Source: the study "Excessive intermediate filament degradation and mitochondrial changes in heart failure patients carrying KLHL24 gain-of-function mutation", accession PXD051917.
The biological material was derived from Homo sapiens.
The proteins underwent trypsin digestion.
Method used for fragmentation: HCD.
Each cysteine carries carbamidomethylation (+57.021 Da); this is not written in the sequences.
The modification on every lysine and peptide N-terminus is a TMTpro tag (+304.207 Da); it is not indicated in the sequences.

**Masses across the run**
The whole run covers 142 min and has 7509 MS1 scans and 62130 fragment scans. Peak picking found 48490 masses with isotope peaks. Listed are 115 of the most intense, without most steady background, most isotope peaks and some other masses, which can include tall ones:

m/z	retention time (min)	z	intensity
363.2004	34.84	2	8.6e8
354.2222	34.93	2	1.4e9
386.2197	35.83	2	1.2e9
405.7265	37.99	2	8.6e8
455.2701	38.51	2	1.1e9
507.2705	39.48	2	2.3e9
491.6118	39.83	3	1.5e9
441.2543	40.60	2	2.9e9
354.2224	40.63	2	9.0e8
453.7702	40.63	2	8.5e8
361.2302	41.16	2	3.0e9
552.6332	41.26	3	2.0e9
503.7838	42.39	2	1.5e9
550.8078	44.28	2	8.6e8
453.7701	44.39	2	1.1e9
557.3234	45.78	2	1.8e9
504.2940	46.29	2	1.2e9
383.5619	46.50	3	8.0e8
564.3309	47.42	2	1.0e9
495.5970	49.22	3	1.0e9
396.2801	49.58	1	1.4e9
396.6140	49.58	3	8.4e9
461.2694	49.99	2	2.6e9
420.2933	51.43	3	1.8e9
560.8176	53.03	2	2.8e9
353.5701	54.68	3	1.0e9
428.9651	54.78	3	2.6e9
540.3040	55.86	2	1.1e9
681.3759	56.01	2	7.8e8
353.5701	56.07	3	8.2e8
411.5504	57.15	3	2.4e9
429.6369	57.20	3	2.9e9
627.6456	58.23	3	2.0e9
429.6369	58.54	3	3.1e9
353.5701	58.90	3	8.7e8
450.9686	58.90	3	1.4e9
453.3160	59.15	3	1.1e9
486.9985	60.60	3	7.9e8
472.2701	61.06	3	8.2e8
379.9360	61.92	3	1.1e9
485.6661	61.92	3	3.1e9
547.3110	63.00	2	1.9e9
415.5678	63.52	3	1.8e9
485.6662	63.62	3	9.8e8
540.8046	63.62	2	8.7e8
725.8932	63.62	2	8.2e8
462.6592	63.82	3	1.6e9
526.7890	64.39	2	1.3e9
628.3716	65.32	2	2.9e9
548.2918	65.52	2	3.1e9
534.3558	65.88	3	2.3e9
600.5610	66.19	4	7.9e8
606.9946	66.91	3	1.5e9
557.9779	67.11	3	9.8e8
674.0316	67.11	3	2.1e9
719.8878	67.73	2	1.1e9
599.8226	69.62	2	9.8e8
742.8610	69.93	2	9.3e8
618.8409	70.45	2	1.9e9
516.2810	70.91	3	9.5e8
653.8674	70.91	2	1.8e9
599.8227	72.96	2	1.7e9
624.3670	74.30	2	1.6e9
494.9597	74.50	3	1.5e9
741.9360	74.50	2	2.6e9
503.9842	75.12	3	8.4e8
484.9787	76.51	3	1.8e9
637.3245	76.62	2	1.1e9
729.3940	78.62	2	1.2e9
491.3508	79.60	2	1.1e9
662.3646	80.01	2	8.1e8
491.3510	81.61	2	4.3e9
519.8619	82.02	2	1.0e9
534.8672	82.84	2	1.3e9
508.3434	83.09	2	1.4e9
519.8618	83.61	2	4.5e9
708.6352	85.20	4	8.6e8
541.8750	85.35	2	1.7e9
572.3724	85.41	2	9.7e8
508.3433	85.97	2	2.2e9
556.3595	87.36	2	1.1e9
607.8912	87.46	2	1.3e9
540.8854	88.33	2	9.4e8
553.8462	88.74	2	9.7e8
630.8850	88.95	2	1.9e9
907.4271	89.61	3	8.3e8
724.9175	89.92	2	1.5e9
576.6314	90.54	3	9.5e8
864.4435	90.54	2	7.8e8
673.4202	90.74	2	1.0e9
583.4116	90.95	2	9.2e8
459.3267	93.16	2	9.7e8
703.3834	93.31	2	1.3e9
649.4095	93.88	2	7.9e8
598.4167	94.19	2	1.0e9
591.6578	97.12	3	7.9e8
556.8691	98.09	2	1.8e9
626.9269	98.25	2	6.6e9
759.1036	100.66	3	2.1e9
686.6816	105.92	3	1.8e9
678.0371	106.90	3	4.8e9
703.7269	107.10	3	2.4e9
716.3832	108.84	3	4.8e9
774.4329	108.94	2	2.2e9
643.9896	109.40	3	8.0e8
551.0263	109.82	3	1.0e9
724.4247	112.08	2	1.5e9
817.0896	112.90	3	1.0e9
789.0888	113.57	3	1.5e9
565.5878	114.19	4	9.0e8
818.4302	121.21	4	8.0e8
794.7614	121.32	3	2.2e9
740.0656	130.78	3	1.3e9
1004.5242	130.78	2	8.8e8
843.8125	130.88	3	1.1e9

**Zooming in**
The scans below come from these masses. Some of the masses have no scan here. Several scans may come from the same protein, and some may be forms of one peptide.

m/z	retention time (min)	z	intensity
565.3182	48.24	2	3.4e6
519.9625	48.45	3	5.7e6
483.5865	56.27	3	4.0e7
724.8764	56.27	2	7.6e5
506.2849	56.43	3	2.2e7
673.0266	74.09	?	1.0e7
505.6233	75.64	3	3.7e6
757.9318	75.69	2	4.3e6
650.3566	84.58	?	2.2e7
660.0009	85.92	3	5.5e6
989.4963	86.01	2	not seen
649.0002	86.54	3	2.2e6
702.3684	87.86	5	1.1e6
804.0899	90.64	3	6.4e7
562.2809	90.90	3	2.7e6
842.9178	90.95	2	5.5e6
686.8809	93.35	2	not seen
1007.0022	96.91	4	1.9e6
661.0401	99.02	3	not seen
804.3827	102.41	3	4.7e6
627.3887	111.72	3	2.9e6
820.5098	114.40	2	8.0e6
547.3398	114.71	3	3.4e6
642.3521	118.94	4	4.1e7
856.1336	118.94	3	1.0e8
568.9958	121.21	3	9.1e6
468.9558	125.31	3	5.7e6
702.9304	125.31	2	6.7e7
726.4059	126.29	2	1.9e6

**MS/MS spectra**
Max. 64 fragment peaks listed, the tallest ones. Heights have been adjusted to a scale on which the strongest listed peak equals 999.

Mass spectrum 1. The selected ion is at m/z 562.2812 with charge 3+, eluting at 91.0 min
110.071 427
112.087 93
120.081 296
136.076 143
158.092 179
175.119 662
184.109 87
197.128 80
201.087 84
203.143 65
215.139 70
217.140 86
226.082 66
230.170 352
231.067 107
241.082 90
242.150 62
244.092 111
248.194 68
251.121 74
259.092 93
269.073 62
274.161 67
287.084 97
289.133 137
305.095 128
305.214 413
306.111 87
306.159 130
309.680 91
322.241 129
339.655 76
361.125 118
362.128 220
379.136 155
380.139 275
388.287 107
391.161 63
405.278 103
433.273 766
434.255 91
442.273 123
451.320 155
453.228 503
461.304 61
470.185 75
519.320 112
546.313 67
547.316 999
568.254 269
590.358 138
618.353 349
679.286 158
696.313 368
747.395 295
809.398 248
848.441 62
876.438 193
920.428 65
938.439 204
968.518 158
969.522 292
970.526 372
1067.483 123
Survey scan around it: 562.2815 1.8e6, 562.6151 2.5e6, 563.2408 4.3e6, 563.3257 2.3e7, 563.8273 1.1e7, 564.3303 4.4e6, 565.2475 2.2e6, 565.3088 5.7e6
Annotation:
m/z 112.087: imm. R-NH3
m/z 120.081: imm. F
m/z 158.092: y1-NH3
m/z 175.119: y1
m/z 201.087: int. AE
m/z 241.082: int. EE-H2O
m/z 242.150: int. LQ
m/z 244.092: int. QD
m/z 259.092: int. EE
m/z 289.133: y2-NH3
m/z 305.214: tag ion
m/z 306.159: y2
m/z 339.655: y5-H2O^2
m/z 391.161: int. QDF
m/z 405.278: a1
m/z 433.273: b1
m/z 453.228: y3
m/z 519.320: a2
m/z 547.316: b2
m/z 568.254: y4
m/z 590.358: a3
m/z 618.353: b3
m/z 679.286: y5-NH3
m/z 696.313: y5
m/z 747.395: b4
m/z 809.398: y6
m/z 848.441: a5
m/z 876.438: b5
m/z 920.428: y7-H2O
m/z 938.439: y7
m/z 1067.483: y8
Proposed sequence: QNAEELQDFMR, probability 99%

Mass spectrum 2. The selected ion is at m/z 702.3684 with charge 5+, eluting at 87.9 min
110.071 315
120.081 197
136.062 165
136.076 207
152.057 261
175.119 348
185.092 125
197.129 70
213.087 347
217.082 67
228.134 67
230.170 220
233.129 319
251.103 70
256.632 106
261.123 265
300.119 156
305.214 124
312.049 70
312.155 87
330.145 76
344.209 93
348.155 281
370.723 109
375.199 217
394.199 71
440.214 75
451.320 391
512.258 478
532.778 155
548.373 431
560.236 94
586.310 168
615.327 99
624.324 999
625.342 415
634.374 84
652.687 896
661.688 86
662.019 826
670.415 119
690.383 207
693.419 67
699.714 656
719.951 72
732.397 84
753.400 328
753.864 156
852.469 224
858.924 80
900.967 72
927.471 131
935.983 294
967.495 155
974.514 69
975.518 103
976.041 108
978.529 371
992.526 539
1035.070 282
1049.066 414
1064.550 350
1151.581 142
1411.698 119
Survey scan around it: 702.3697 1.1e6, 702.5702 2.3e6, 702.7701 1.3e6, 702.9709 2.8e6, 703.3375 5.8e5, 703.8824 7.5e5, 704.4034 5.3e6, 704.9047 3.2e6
Annotation:
m/z 110.071: imm. H
m/z 136.076: imm. Y
m/z 175.119: y1
m/z 185.092: int. SP
m/z 213.087: int. PD
m/z 228.134: int. NL
m/z 233.129: int. PY-CO
m/z 251.103: int. YS
m/z 256.632: y4^2
m/z 261.123: int. PY
m/z 300.119: int. SPD
m/z 305.214: tag ion
m/z 312.155: int. PDV
m/z 330.145: int. PYS-H2O
m/z 344.209: b3^2
m/z 348.155: int. PYS
m/z 375.199: y3
m/z 440.214: int. PDVQ
m/z 512.258: y4
m/z 532.778: y9^2
m/z 560.236: int. PYSPD
m/z 586.310: b12^3
m/z 624.324: b13^3
m/z 625.342: y5
m/z 662.019: b14^3
m/z 699.714: b15^3
m/z 753.400: y6
m/z 852.469: y7
m/z 927.471: b13-NH3^2
m/z 935.983: b13^2
m/z 967.495: y8
m/z 992.526: b14^2
m/z 1049.066: b15^2
m/z 1064.550: y9
m/z 1151.581: y10
m/z 1411.698: y12
Proposed sequence: RPEIPTEQSREENLIPYSPDVQIHAER, probability 99%

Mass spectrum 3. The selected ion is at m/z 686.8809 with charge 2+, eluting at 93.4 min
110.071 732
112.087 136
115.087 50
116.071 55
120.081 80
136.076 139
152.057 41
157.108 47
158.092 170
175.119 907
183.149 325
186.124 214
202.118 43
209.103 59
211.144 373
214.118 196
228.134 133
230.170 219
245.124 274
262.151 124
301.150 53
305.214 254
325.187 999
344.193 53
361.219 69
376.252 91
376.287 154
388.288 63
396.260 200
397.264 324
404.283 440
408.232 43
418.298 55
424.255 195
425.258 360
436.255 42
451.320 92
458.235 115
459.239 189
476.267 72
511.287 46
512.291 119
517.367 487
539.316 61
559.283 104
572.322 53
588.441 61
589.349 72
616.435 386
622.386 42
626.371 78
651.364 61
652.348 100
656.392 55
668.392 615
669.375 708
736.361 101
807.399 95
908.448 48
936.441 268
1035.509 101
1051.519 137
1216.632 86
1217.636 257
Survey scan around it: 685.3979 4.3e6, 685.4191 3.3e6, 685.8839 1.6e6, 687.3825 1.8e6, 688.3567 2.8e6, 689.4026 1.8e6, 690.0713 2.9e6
Annotation: no assignments
Proposed sequence: no reliable match

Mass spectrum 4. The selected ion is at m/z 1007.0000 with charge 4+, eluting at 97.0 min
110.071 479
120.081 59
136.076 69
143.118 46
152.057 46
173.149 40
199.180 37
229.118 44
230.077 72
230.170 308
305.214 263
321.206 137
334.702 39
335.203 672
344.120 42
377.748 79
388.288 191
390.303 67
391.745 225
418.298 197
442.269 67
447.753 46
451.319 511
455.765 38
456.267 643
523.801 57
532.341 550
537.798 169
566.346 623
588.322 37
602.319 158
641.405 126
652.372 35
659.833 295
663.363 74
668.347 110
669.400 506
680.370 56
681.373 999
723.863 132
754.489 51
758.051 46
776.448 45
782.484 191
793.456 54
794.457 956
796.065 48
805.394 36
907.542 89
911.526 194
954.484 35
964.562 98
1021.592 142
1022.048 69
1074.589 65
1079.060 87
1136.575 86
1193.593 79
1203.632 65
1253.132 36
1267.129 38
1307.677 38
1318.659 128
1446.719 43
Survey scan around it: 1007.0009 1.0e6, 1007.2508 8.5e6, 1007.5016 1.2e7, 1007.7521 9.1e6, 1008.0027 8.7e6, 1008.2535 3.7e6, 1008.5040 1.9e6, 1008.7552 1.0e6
Annotation: no assignments
Proposed sequence: no peptide assigned

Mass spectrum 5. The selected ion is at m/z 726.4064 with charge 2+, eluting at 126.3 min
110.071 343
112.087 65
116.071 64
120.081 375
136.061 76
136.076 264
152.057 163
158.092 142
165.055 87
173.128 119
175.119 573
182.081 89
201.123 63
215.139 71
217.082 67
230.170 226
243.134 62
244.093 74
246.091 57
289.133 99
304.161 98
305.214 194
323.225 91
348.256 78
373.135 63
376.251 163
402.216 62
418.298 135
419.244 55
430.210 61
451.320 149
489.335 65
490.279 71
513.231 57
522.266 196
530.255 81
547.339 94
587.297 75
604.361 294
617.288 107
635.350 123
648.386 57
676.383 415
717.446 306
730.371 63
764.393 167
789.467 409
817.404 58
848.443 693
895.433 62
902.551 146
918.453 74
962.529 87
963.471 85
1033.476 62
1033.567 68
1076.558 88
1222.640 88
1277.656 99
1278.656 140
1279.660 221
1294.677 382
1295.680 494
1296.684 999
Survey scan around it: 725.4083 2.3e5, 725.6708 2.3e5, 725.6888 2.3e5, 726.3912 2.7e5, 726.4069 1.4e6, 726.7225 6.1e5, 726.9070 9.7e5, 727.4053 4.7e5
Annotation:
m/z 112.087: imm. R-NH3
m/z 158.092: y1-NH3
m/z 175.119: y1
m/z 289.133: y2-NH3
m/z 305.214: tag ion
m/z 348.256: a1
m/z 376.251: b1
m/z 402.216: y3-NH3
m/z 419.244: y3
m/z 430.210: int. LMNA
m/z 489.335: b2
m/z 490.279: y4
m/z 587.297: y5-NH3
m/z 604.361: b3
m/z 717.446: b4
m/z 848.443: y7
m/z 962.529: b6
m/z 963.471: y8
m/z 1033.567: b7
m/z 1076.558: y9
Proposed sequence: AIDLMNALMR, probability 99%
Likely interfering peptide: LEELILEDTSLSPEER (3+, m/z 726.39): y2 304.161, y4 530.255, b2 547.339, y5 617.288, b3 676.383, y6 730.371, b4 789.467, y7 817.404, b5 902.551, y8 918.453, y9 1033.476

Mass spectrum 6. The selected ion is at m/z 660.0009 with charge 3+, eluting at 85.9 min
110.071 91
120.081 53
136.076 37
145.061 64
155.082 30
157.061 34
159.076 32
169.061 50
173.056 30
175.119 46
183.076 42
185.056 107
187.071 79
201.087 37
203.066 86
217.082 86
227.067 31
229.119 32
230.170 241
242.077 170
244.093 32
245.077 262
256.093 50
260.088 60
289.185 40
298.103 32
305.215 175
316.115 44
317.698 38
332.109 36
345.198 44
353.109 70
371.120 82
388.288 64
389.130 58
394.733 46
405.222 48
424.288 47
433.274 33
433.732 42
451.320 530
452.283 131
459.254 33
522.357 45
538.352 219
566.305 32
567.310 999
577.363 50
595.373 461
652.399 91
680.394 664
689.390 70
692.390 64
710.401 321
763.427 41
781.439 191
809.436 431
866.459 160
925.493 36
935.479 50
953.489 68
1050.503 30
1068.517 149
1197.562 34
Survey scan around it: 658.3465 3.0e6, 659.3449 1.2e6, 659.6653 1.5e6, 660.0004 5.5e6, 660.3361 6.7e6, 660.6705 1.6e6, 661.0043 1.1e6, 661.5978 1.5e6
Annotation:
m/z 120.081: imm. F
m/z 145.061: int. GS
m/z 159.076: int. EG-CO
m/z 169.061: int. EG-H2O
m/z 173.056: int. DG
m/z 183.076: int. EA-H2O
m/z 185.056: int. SD-H2O
m/z 187.071: int. EG
m/z 201.087: int. EA
m/z 203.066: int. SD
m/z 217.082: int. DE-CO
m/z 227.067: int. DE-H2O
m/z 229.119: int. DI
m/z 242.077: int. GSD-H2O
m/z 244.093: int. ADG
m/z 245.077: int. DE
m/z 260.088: int. GSD
m/z 289.185: y3-H2O^2
m/z 298.103: int. DEA-H2O
m/z 305.215: tag ion
m/z 316.115: int. DEA
m/z 332.109: int. SDE
m/z 389.130: int. EGSD
m/z 424.288: a1
m/z 451.320: y1
m/z 452.283: b1
m/z 538.352: y2
m/z 567.310: b2
m/z 577.363: y3-H2O
m/z 595.373: y3
m/z 652.399: a3
m/z 680.394: b3
m/z 692.390: y4-H2O
m/z 710.401: y4
m/z 763.427: y5-H2O
m/z 781.439: y5
m/z 809.436: b4
m/z 866.459: b5
m/z 925.493: a6
m/z 935.479: b6-H2O
m/z 953.489: b6
m/z 1050.503: b7-H2O
m/z 1068.517: b7
m/z 1197.562: b8
Proposed sequence: FDIEGSDEADGSK, probability 99%

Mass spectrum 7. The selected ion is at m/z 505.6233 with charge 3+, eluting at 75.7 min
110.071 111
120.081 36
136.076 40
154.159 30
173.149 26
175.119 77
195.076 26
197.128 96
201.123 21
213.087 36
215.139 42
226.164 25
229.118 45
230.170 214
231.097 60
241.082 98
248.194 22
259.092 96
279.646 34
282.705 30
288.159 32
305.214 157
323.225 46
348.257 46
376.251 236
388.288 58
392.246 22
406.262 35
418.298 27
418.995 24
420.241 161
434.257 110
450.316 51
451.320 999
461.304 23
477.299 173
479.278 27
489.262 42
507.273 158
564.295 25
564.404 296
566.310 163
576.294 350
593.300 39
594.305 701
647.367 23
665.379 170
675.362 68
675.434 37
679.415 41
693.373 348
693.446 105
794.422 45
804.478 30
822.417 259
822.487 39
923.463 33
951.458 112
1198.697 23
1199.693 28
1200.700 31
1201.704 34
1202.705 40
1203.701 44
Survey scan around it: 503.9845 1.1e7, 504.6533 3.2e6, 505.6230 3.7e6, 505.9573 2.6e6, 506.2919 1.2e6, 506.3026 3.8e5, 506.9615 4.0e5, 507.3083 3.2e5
Annotation:
m/z 201.123: int. VE-CO
m/z 226.164: y1^2
m/z 229.118: int. VE
m/z 231.097: int. EE-CO
m/z 241.082: int. EE-H2O
m/z 259.092: int. EE
m/z 282.705: y2^2
m/z 305.214: tag ion
m/z 392.246: a1
m/z 420.241: b1
m/z 451.320: y1
m/z 479.278: a2
m/z 489.262: b2-H2O
m/z 507.273: b2
m/z 564.404: y2
m/z 566.310: a3
m/z 576.294: b3-H2O
m/z 594.305: b3
m/z 665.379: a4
m/z 675.362: b4-H2O
m/z 675.434: y3-H2O
m/z 693.373: b4
m/z 693.446: y3
m/z 794.422: a5
m/z 804.478: y4-H2O
m/z 822.417: b5
m/z 822.487: y4
m/z 923.463: a6
m/z 951.458: b6
Proposed sequence: DSSVEELK, probability 99%

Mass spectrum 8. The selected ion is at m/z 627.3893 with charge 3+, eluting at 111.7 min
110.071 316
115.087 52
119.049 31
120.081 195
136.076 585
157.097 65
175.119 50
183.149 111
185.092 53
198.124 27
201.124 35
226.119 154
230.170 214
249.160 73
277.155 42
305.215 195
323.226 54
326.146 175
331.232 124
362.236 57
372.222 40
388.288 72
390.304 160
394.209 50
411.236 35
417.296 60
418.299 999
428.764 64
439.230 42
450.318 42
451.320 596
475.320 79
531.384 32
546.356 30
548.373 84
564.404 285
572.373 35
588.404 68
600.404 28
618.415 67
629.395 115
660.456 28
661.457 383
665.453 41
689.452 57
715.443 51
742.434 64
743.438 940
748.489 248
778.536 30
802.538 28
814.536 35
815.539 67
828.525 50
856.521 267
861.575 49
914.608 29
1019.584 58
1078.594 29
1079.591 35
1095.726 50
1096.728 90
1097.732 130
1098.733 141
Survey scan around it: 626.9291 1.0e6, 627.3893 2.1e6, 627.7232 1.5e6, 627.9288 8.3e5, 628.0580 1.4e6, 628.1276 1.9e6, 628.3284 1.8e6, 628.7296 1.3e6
Annotation:
m/z 136.076: imm. Y
m/z 157.097: int. SP-CO
m/z 185.092: int. SP
m/z 201.124: int. IS
m/z 249.160: int. IY-CO
m/z 277.155: int. IY
m/z 305.215: tag ion
m/z 326.146: int. PGGN
m/z 331.232: y3^2
m/z 390.304: a1
m/z 418.299: b1
m/z 439.230: int. PGGNI
m/z 451.320: y1
m/z 564.404: y2
m/z 572.373: b3
m/z 629.395: b4
m/z 661.457: y3
m/z 715.443: a5
m/z 743.438: b5
m/z 748.489: y4
m/z 828.525: a6
m/z 856.521: b6
m/z 861.575: y5
m/z 1019.584: b7
Proposed sequence: IPGGNIYISPLK, probability 99%

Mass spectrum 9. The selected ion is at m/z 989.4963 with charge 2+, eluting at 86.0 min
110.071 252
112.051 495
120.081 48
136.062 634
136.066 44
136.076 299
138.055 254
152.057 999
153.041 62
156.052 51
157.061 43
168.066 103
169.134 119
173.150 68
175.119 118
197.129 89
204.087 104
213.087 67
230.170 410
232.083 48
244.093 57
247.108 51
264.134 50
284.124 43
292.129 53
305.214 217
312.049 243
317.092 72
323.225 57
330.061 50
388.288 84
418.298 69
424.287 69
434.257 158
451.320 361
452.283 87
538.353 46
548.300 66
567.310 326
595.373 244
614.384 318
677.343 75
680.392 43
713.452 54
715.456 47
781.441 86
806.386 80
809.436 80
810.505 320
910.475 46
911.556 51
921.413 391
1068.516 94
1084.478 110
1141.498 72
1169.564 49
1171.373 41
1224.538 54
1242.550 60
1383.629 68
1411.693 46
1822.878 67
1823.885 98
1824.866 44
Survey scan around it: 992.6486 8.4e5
The same neutral mass as scan 6, in a different charge state and at about the same time. Recurring here: that scan's b2, b3, b4, b7, y1, y2, y3 and y5.
Annotation:
m/z 120.081: imm. F
m/z 305.214: tag ion
m/z 424.287: a1
m/z 451.320: y1
m/z 452.283: b1
m/z 538.353: y2
m/z 567.310: b2
m/z 595.373: y3
m/z 680.392: b3
m/z 781.441: y5
m/z 809.436: b4
m/z 910.475: y6
m/z 1068.516: b7
m/z 1169.564: y9
m/z 1383.629: b10
m/z 1411.693: y11
Proposed sequence: FDIEGSDEADGSK, probability 99%

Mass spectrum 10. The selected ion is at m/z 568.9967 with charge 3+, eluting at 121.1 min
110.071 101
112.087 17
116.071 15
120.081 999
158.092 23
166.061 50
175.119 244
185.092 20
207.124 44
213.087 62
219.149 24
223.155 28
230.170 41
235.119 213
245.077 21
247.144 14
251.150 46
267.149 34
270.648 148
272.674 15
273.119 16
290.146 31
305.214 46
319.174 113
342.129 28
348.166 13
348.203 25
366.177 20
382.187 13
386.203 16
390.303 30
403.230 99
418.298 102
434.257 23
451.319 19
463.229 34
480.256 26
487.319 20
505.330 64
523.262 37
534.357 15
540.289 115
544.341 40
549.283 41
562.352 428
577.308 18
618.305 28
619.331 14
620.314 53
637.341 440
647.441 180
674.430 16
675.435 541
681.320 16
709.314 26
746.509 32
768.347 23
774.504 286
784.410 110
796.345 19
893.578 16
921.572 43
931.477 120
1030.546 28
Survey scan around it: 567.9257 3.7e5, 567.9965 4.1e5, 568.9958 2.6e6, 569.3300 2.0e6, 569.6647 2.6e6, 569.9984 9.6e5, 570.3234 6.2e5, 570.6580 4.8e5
Annotation:
m/z 110.071: imm. H
m/z 112.087: imm. R-NH3
m/z 120.081: imm. F
m/z 158.092: y1-NH3
m/z 175.119: y1
m/z 207.124: int. PH-CO
m/z 219.149: int. VF-CO
m/z 223.155: int. HL-CO
m/z 235.119: int. PH
m/z 247.144: int. VF
m/z 251.150: int. HL
m/z 270.648: y4^2
m/z 273.119: y2-NH3
m/z 290.146: y2
m/z 305.214: tag ion
m/z 319.174: y5^2
m/z 348.203: int. PHL
m/z 366.177: int. HLD
m/z 382.187: int. FPH
m/z 386.203: y3-NH3
m/z 390.303: a1
m/z 403.230: y3
m/z 418.298: b1
m/z 463.229: int. PHLD
m/z 487.319: b2-H2O
m/z 505.330: b2
m/z 523.262: y4-NH3
m/z 534.357: a3
m/z 540.289: y4
m/z 544.341: b3-H2O
m/z 562.352: b3
m/z 619.331: y5-H2O
m/z 620.314: y5-NH3
m/z 637.341: y5
m/z 647.441: a4
m/z 675.435: b4
m/z 746.509: a5
m/z 774.504: b5
m/z 784.410: y6
m/z 893.578: a6
m/z 921.572: b6
m/z 931.477: y7
m/z 1030.546: y8
Proposed sequence: LSGLVFFPHLDR, probability 99%

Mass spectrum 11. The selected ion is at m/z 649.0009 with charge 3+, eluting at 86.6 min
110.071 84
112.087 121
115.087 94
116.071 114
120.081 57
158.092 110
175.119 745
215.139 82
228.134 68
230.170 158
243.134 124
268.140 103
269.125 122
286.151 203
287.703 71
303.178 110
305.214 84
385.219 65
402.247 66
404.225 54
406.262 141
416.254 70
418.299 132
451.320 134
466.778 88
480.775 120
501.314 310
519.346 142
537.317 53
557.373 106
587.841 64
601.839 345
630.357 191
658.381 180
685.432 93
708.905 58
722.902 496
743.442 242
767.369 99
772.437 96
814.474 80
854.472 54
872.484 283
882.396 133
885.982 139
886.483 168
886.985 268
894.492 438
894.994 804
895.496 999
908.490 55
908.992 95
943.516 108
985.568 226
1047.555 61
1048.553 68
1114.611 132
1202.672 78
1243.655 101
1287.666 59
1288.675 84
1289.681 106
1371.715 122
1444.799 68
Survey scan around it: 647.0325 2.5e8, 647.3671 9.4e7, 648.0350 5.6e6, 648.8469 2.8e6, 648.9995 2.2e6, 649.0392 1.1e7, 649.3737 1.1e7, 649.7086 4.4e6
Annotation:
m/z 112.087: imm. R-NH3
m/z 120.081: imm. F
m/z 158.092: y1-NH3
m/z 175.119: y1
m/z 286.151: y2-NH3
m/z 303.178: y2
m/z 305.214: tag ion
m/z 404.225: y3
m/z 406.262: b1
m/z 519.346: b2
m/z 767.369: y6
m/z 882.396: y7
Proposed sequence: TLQTDSIDSFETQR, probability 99%
Likely interfering peptide: IRQEEIEIEVVQR (3+, m/z 649.04): y3 402.247, y4 501.314, y5 630.357, y6 743.442, y7 872.484, y8 985.568, y9 1114.611, b7 1202.672, y10 1243.655, y11 1371.715, b9 1444.799

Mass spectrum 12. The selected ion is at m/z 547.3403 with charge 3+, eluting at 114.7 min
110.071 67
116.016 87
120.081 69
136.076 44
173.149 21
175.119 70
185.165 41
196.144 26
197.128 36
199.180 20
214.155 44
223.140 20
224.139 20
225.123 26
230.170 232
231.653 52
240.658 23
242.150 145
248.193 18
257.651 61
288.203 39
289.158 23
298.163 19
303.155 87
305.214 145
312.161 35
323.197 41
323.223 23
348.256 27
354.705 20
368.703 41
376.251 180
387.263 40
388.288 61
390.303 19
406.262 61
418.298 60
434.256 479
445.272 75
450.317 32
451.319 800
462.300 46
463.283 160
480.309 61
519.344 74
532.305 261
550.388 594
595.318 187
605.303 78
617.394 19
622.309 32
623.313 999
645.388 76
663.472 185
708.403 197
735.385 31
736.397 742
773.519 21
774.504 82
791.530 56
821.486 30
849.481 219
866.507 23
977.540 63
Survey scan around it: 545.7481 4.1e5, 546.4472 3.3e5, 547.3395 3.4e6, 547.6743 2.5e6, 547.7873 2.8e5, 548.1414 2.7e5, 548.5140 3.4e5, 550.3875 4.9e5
Annotation:
m/z 214.155: int. LQ-CO
m/z 242.150: int. LQ
m/z 305.214: tag ion
m/z 348.256: a1
m/z 376.251: b1
m/z 445.272: b2-H2O
m/z 451.319: y1
m/z 463.283: b2
m/z 550.388: y2
m/z 595.318: a3
m/z 605.303: b3-H2O
m/z 623.313: b3
m/z 663.472: y3
m/z 708.403: a4
m/z 736.397: b4
m/z 773.519: y4-H2O
m/z 774.504: y4-NH3
m/z 791.530: y4
m/z 821.486: a5
m/z 849.481: b5
m/z 977.540: b6
Proposed sequence: ASCILQLVK, probability 99%

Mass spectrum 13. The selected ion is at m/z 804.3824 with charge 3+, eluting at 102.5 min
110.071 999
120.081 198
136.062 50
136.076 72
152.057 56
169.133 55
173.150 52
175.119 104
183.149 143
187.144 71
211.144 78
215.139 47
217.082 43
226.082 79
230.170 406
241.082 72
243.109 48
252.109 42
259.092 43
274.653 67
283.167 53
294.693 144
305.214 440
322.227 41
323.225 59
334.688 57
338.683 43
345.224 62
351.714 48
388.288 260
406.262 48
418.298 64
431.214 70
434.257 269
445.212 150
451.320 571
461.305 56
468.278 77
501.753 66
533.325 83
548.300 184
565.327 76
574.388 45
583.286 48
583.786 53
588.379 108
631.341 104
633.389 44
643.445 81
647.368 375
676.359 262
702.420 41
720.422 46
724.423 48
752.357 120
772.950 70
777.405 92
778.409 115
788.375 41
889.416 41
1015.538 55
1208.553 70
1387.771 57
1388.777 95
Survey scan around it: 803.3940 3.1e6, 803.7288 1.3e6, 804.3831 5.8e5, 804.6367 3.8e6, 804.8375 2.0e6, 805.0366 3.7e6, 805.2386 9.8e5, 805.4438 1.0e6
Annotation:
m/z 136.076: imm. Y
m/z 175.119: y1
m/z 305.214: tag ion
m/z 778.409: y6-NH3
Proposed sequence: VICSDCYDNANIYSRTR, probability 15%; YYFLSEEAEEGDELQQR via the M+1 peak, probability 10%
The evidence is split between these peptides.

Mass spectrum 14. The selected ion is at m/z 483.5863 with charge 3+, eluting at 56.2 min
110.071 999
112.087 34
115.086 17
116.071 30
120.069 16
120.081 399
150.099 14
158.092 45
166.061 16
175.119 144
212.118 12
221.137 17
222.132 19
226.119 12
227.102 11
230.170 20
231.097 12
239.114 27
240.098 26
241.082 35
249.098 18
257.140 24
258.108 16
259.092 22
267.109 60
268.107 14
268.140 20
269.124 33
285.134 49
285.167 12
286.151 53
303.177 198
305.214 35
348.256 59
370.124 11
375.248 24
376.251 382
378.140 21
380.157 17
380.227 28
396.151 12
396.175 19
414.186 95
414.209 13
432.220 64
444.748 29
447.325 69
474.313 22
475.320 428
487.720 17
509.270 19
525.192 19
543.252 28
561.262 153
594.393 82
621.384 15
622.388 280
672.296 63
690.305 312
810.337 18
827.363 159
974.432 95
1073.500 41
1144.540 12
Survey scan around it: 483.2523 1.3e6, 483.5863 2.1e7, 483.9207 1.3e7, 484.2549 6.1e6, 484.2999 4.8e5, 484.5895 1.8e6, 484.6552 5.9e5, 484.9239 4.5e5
Annotation:
m/z 110.071: imm. H
m/z 112.087: imm. R-NH3
m/z 120.081: imm. F
m/z 158.092: y1-NH3
m/z 175.119: y1
m/z 231.097: int. EE-CO
m/z 239.114: int. HE-CO
m/z 240.098: int. EQ-H2O
m/z 241.082: int. EE-H2O
m/z 249.098: int. HE-H2O
m/z 257.140: int. FH-CO
m/z 258.108: int. EQ
m/z 259.092: int. EE
m/z 267.109: int. HE
m/z 285.134: int. FH
m/z 285.167: y2-H2O
m/z 286.151: y2-NH3
m/z 303.177: y2
m/z 305.214: tag ion
m/z 348.256: a1
m/z 376.251: b1
m/z 378.140: int. HEE-H2O
m/z 380.227: b4^2
m/z 396.151: int. HEE
m/z 414.186: y6^2
m/z 414.209: y3-H2O
m/z 432.220: y3
m/z 444.748: b5^2
m/z 447.325: a2
m/z 475.320: b2
m/z 487.720: y7^2
m/z 509.270: b6^2
m/z 525.192: int. HEEE
m/z 543.252: y4-H2O
m/z 561.262: y4
m/z 594.393: a3
m/z 622.388: b3
m/z 672.296: y5-H2O
m/z 690.305: y5
m/z 810.337: y6-NH3
m/z 827.363: y6
m/z 974.432: y7
m/z 1073.500: y8
Proposed sequence: AVFHEEEQR, probability 99%

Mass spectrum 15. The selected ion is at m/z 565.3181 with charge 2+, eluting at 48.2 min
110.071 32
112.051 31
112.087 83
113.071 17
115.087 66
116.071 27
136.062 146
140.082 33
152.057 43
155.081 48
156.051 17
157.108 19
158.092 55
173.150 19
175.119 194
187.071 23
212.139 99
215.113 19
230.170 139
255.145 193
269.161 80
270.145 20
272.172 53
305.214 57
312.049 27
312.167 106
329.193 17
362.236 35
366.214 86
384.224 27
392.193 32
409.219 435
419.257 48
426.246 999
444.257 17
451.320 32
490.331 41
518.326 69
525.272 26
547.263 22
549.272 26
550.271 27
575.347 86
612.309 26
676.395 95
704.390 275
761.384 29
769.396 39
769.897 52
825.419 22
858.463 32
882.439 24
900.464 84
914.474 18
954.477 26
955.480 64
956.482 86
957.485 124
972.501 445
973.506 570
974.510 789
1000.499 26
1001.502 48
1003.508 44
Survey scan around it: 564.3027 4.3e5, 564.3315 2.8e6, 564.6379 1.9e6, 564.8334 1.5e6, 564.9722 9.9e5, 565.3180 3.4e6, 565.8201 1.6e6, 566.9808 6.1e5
Annotation:
m/z 112.087: imm. R-NH3
m/z 155.081: int. PG
m/z 157.108: y1-H2O
m/z 158.092: y1-NH3
m/z 175.119: y1
m/z 187.071: int. GE
m/z 255.145: y2-NH3
m/z 272.172: y2
m/z 305.214: tag ion
m/z 312.167: y3-NH3
m/z 329.193: y3
m/z 362.236: b1
m/z 409.219: y4-NH3
m/z 419.257: b2
m/z 426.246: y4
m/z 490.331: a3
m/z 518.326: b3
m/z 575.347: b4
m/z 612.309: y6
m/z 676.395: a5
m/z 704.390: b5
m/z 858.463: b7
Proposed sequence: GGVGEPGPR, probability 99%

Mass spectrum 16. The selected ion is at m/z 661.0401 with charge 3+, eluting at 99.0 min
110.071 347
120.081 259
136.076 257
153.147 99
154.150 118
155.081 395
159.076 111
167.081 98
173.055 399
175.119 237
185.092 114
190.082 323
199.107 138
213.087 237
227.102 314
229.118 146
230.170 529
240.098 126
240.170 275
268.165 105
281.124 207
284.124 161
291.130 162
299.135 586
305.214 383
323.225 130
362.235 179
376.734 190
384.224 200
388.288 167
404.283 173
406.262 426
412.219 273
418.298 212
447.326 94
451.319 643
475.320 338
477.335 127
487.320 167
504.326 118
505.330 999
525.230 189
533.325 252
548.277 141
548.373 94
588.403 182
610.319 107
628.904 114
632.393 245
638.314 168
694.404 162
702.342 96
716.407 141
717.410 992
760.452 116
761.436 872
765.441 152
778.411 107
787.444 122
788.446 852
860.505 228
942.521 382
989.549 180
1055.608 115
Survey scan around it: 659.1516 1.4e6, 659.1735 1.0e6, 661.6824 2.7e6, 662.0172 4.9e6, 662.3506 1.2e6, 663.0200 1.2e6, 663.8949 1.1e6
Annotation:
m/z 305.214: tag ion
m/z 418.298: b1
m/z 451.319: y1
m/z 505.330: a2
m/z 533.325: b2
m/z 632.393: b3
m/z 694.404: y3
m/z 761.436: b4
m/z 765.441: y4
m/z 860.505: b5
m/z 989.549: b6
Proposed sequence: LDVEVEQVANEK, probability 99%

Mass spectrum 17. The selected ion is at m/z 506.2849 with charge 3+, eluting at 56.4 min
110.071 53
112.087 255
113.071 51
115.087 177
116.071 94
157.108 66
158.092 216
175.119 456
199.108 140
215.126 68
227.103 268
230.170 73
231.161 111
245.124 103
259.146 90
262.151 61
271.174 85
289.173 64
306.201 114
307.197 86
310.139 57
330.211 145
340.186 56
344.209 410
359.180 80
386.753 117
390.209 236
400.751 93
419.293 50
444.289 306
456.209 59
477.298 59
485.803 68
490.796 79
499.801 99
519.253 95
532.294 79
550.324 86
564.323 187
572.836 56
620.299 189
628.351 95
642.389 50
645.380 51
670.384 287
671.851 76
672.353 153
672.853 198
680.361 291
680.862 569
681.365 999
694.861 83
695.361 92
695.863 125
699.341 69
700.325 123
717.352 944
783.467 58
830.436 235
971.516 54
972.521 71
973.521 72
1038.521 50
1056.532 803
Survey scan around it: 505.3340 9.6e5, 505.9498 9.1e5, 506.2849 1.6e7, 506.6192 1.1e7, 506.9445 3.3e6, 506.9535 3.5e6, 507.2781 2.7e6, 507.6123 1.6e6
Annotation:
m/z 112.087: imm. R-NH3
m/z 157.108: y1-H2O
m/z 158.092: y1-NH3
m/z 175.119: y1
m/z 199.108: int. PT
m/z 227.103: int. PE
m/z 231.161: b1^2
m/z 245.124: y2-NH3
m/z 262.151: y2
m/z 271.174: b2-NH3^2
m/z 340.186: int. PEI
m/z 344.209: b3^2
m/z 359.180: y6^2
m/z 390.209: y3
m/z 400.751: b4^2
m/z 456.209: int. PTEQ
m/z 490.796: b6-H2O^2
m/z 499.801: b6^2
m/z 519.253: y4
m/z 564.323: b7^2
m/z 620.299: y5
m/z 628.351: b8^2
m/z 670.384: b3-NH3
m/z 699.341: y6-H2O
m/z 700.325: y6-NH3
m/z 717.352: y6
m/z 783.467: b4-NH3
m/z 830.436: y7
m/z 1038.521: y9-H2O
m/z 1056.532: y9
Proposed sequence: RPEIPTEQSR, probability 99%

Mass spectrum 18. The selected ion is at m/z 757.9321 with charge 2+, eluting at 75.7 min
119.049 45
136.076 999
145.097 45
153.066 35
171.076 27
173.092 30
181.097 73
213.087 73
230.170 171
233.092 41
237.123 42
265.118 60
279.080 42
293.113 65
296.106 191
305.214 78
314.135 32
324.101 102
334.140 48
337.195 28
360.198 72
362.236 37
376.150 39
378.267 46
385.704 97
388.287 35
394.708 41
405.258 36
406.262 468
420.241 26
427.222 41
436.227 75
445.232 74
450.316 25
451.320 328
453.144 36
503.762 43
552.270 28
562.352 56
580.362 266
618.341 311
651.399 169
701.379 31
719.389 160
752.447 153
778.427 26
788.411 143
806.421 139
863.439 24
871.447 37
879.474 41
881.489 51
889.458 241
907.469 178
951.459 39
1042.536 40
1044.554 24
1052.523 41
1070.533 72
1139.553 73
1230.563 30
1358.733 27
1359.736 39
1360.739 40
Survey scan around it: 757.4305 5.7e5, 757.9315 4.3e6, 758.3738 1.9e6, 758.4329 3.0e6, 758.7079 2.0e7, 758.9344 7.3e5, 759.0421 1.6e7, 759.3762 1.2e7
The same neutral mass as scan 7, at another charge and at about the same time. The peaks in common include scan 7's b1, b6 and y1.
Annotation:
m/z 305.214: tag ion
m/z 420.241: b1
m/z 451.320: y1
m/z 951.459: b6
Proposed sequence: DSSVEELK, probability 60%; LTDTEAEK, probability 20%
The evidence is split between these peptides.
Likely interfering peptide: TPDTSTYCYETAEK (3+, m/z 758.71): y2 580.362, b3 618.341, y3 651.399, b4 719.389, y4 752.447, b5 806.421, y5 881.489, b6 907.469, y6 1044.554, b7 1070.533, b8 1230.563

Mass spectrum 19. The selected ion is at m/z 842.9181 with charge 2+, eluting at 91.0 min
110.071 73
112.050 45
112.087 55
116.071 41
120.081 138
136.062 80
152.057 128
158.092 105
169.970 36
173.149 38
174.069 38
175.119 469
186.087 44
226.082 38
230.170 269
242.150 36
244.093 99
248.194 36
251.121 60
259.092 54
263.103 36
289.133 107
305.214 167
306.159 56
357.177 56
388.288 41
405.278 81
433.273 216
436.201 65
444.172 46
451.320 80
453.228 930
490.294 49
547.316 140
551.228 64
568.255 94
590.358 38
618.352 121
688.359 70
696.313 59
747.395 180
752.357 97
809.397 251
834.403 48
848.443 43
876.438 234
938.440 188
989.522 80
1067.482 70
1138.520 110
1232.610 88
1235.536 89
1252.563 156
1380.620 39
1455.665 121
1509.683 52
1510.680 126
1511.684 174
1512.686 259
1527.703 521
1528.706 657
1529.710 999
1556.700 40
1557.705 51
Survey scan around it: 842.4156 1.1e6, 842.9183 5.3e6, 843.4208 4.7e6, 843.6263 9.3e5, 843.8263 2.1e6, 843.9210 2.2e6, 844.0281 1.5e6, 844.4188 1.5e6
Same neutral mass as scan 1, in a different charge state and at about the same time. Shared peaks include that scan's y1, y2, y3, y4, y5, y6, y7 and y8.
Annotation:
m/z 112.087: imm. R-NH3
m/z 120.081: imm. F
m/z 158.092: y1-NH3
m/z 175.119: y1
m/z 186.087: int. NA
m/z 242.150: int. LQ
m/z 244.093: int. QD
m/z 259.092: int. EE
m/z 263.103: int. DF
m/z 289.133: y2-NH3
m/z 305.214: tag ion
m/z 306.159: y2
m/z 357.177: int. LQD
m/z 405.278: a1
m/z 433.273: b1
m/z 436.201: y3-NH3
m/z 444.172: int. NAEE
m/z 453.228: y3
m/z 547.316: b2
m/z 551.228: y4-NH3
m/z 568.255: y4
m/z 590.358: a3
m/z 618.352: b3
m/z 696.313: y5
m/z 747.395: b4
m/z 809.397: y6
m/z 834.403: parent-NH3^2
m/z 848.443: a5
m/z 876.438: b5
m/z 938.440: y7
m/z 989.522: b6
m/z 1067.482: y8
m/z 1138.520: y9
m/z 1232.610: b8
m/z 1235.536: y10-NH3
m/z 1252.563: y10
Proposed sequence: QNAEELQDFMR, probability 99%

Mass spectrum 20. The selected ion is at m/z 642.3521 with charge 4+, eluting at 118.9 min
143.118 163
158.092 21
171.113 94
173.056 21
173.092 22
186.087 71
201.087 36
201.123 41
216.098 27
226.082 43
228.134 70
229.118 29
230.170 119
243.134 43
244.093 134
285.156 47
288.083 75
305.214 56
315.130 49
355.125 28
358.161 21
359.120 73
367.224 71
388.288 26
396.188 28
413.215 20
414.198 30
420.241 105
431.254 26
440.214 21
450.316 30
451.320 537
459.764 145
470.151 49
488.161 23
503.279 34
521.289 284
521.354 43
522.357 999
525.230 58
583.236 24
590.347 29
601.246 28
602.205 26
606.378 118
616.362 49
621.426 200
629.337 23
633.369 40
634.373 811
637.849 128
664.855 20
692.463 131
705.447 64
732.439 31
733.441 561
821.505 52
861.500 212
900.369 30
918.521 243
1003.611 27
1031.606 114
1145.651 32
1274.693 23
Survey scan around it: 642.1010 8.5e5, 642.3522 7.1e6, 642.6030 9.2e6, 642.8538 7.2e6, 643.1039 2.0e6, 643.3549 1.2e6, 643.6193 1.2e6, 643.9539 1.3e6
Annotation:
m/z 143.118: int. GL-CO
m/z 158.092: int. QG-CO
m/z 171.113: int. GL
m/z 173.056: int. GD
m/z 173.092: int. EA-CO
m/z 186.087: int. QG
m/z 201.087: int. EA
m/z 201.123: int. DL-CO
m/z 216.098: int. NE-CO
m/z 226.082: int. NE-H2O
m/z 228.134: int. VQ
m/z 229.118: int. DL
m/z 243.134: int. LE
m/z 244.093: int. NE
m/z 285.156: int. VQG
m/z 288.083: int. GDD
m/z 305.214: tag ion
m/z 315.130: int. NEA
m/z 358.161: int. DLE
m/z 359.120: int. AGDD
m/z 413.215: int. QGLN
m/z 414.198: int. GLNE
m/z 420.241: b1
m/z 451.320: y1
m/z 503.279: b2-H2O
m/z 521.289: b2
m/z 522.357: y2
m/z 606.378: a3
m/z 616.362: b3-H2O
m/z 621.426: y3
m/z 634.373: b3
m/z 637.849: parent-H2O^4
m/z 692.463: y4
m/z 705.447: a4
m/z 733.441: b4
m/z 821.505: y5
m/z 861.500: b5
m/z 918.521: b6
m/z 1003.611: a7
m/z 1031.606: b7
m/z 1145.651: b8
m/z 1274.693: b9
Proposed sequence: DTLVQGLNEAGDDLEAVAK, probability 99%

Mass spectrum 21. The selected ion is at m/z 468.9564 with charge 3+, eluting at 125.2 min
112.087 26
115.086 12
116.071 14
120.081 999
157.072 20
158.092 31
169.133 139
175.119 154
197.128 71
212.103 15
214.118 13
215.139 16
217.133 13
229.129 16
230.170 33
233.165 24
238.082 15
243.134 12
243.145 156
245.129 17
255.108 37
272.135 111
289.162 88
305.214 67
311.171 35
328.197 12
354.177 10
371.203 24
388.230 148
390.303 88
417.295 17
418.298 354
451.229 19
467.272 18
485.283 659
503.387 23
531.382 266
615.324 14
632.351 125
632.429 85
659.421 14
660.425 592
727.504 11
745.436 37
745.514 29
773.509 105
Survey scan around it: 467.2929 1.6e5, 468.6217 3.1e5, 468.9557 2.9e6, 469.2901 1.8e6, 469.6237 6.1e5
Annotation:
m/z 112.087: imm. R-NH3
m/z 120.081: imm. F
m/z 158.092: y1-NH3
m/z 169.133: int. PV-CO
m/z 175.119: y1
m/z 197.128: int. PV
m/z 214.118: int. VN
m/z 215.139: int. LE-CO
m/z 217.133: int. FP-CO
m/z 243.134: int. LE
m/z 243.145: y4^2
m/z 245.129: int. FP
m/z 272.135: y2-NH3
m/z 289.162: y2
m/z 305.214: tag ion
m/z 311.171: int. PVN
m/z 371.203: y3-NH3
m/z 388.230: y3
m/z 390.303: a1
m/z 418.298: b1
m/z 467.272: y4-H2O
m/z 485.283: y4
m/z 503.387: a2
m/z 531.382: b2
m/z 615.324: y5-NH3
m/z 632.351: y5
m/z 632.429: a3
m/z 660.425: b3
m/z 745.436: y6
m/z 745.514: a4
m/z 773.509: b4
Proposed sequence: LLELFPVNR, probability 99%

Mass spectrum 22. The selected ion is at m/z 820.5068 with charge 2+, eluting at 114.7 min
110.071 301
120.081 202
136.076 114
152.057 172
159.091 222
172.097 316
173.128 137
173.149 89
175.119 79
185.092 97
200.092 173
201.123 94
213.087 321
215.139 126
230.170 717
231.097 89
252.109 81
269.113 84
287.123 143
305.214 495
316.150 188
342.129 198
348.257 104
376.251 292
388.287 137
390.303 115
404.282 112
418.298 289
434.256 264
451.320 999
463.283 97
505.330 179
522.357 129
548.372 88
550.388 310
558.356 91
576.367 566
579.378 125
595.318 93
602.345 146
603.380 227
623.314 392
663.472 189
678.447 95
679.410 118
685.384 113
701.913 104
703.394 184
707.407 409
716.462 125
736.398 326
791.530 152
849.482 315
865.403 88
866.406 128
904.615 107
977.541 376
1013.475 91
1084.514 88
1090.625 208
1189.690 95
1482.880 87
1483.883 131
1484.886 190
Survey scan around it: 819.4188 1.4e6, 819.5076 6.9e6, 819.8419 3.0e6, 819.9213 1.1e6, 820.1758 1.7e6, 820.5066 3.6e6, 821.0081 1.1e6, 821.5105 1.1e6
Same neutral mass as scan 12, in a different charge state and at about the same time. Recurring here: scan 12's b3, b4, b5, b6, y1, y2, y3 and y4.
Annotation:
m/z 305.214: tag ion
m/z 348.257: a1
m/z 376.251: b1
m/z 451.320: y1
m/z 463.283: b2
m/z 550.388: y2
m/z 595.318: a3
m/z 623.314: b3
m/z 663.472: y3
m/z 736.398: b4
m/z 791.530: y4
m/z 849.482: b5
m/z 904.615: y5
m/z 977.541: b6
m/z 1090.625: b7
m/z 1189.690: b8
Proposed sequence: ASCILQLVK, probability 99%

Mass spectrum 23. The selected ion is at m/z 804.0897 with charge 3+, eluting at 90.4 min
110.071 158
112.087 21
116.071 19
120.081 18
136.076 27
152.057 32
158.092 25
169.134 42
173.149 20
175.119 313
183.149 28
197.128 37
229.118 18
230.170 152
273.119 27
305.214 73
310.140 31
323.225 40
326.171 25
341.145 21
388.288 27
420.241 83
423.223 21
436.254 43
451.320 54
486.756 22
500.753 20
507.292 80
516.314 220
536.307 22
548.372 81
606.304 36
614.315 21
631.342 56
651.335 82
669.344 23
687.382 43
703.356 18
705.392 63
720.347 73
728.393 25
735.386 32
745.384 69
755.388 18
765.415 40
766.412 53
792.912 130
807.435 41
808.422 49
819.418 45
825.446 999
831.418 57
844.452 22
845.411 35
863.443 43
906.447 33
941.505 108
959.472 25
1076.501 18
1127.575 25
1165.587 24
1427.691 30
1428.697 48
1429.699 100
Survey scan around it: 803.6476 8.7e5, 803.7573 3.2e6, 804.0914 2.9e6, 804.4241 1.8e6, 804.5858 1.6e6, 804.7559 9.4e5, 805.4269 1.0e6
Annotation:
m/z 112.087: imm. R-NH3
m/z 158.092: y1-NH3
m/z 175.119: y1
m/z 229.118: int. DL
m/z 273.119: y2-NH3
m/z 305.214: tag ion
m/z 310.140: int. DPP
m/z 326.171: int. PDL
m/z 420.241: b1
m/z 423.223: int. PPDL
m/z 516.314: y4
m/z 536.307: int. PPDLL
m/z 606.304: b3
m/z 614.315: y5-NH3
m/z 631.342: y5
m/z 651.335: int. PPDLLD
m/z 720.347: b4
m/z 728.393: y6
m/z 766.412: int. SMKD
m/z 792.912: b9^2
m/z 807.435: y7-H2O
m/z 808.422: y7-NH3
m/z 819.418: b5
m/z 825.446: y7
m/z 906.447: b6
Proposed sequence: DGENVSMKDPPDLLDR via the M+1 peak, probability 99%

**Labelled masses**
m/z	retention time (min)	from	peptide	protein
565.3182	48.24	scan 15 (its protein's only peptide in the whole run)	GGVGEPGPR	FADS3 (rests on one peptide)
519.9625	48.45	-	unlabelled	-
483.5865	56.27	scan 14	AVFHEEEQR	AP3D1
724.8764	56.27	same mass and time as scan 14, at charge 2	AVFHEEEQR	AP3D1
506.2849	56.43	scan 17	RPEIPTEQSR	EMC1
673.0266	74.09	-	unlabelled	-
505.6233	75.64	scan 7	DSSVEELK	RPAP3
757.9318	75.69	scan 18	DSSVEELK (uncertain)	RPAP3, if the peptide is right
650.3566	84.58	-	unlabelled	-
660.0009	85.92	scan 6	FDIEGSDEADGSK	RB1
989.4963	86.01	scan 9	FDIEGSDEADGSK	RB1
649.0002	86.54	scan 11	TLQTDSIDSFETQR	RB1
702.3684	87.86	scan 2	RPEIPTEQSREENLIPYSPDVQIHAER	EMC1
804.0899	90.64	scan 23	DGENVSMKDPPDLLDR via the M+1 peak	STRBP
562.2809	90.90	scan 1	QNAEELQDFMR	RPAP3
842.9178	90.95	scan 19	QNAEELQDFMR	RPAP3
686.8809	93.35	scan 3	unlabelled	-
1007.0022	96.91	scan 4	unlabelled	-
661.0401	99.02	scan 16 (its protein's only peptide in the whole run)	LDVEVEQVANEK	GUCY1A2 (rests on one peptide)
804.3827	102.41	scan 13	VICSDCYDNANIYSRTR (only a guess)	-
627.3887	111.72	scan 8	IPGGNIYISPLK	RB1
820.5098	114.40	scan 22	ASCILQLVK	AP3D1
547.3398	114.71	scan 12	ASCILQLVK	AP3D1
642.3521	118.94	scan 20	DTLVQGLNEAGDDLEAVAK	BZW2
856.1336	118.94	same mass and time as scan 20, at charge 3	DTLVQGLNEAGDDLEAVAK	BZW2
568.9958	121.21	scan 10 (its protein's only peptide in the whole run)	LSGLVFFPHLDR	EXOG (rests on one peptide)
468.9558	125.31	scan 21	LLELFPVNR	BZW2
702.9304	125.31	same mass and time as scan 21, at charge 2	LLELFPVNR	BZW2
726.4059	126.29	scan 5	AIDLMNALMR	STRBP

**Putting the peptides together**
- Scans 1, 7 and 19: 2 peptides of RNA polymerase II-associated protein 3 (RPAP3, Q9H6T3). These scans cover residues 16-26 and 653-660 of its 665 residues. Scan 18 may belong here too.
- Scans 2 and 17: 2 peptides of ER membrane protein complex subunit 1 (EMC1, Q8N766). These scans cover residues 882-908 of its 993 residues.
- Scans 5 and 23: 2 peptides of Spermatid perinuclear RNA-binding protein (STRBP, Q96SI9). These scans cover residues 177-192 and 385-394 of its 672 residues.
- Scans 6, 8, 9 and 11: 3 peptides of Retinoblastoma-associated protein (RB1, P06400). These scans cover residues 342-355, 799-810 and 877-889 of its 928 residues.
- Scans 12, 14 and 22: 2 peptides of AP-3 complex subunit delta-1 (AP3D1, O14617). These scans cover residues 572-580 and 643-651 of its 1153 residues.
- Scans 20 and 21: 2 peptides of eIF5-mimic protein 1 (BZW2, Q9Y6E2). These scans cover residues 32-50 and 216-224 of its 419 residues.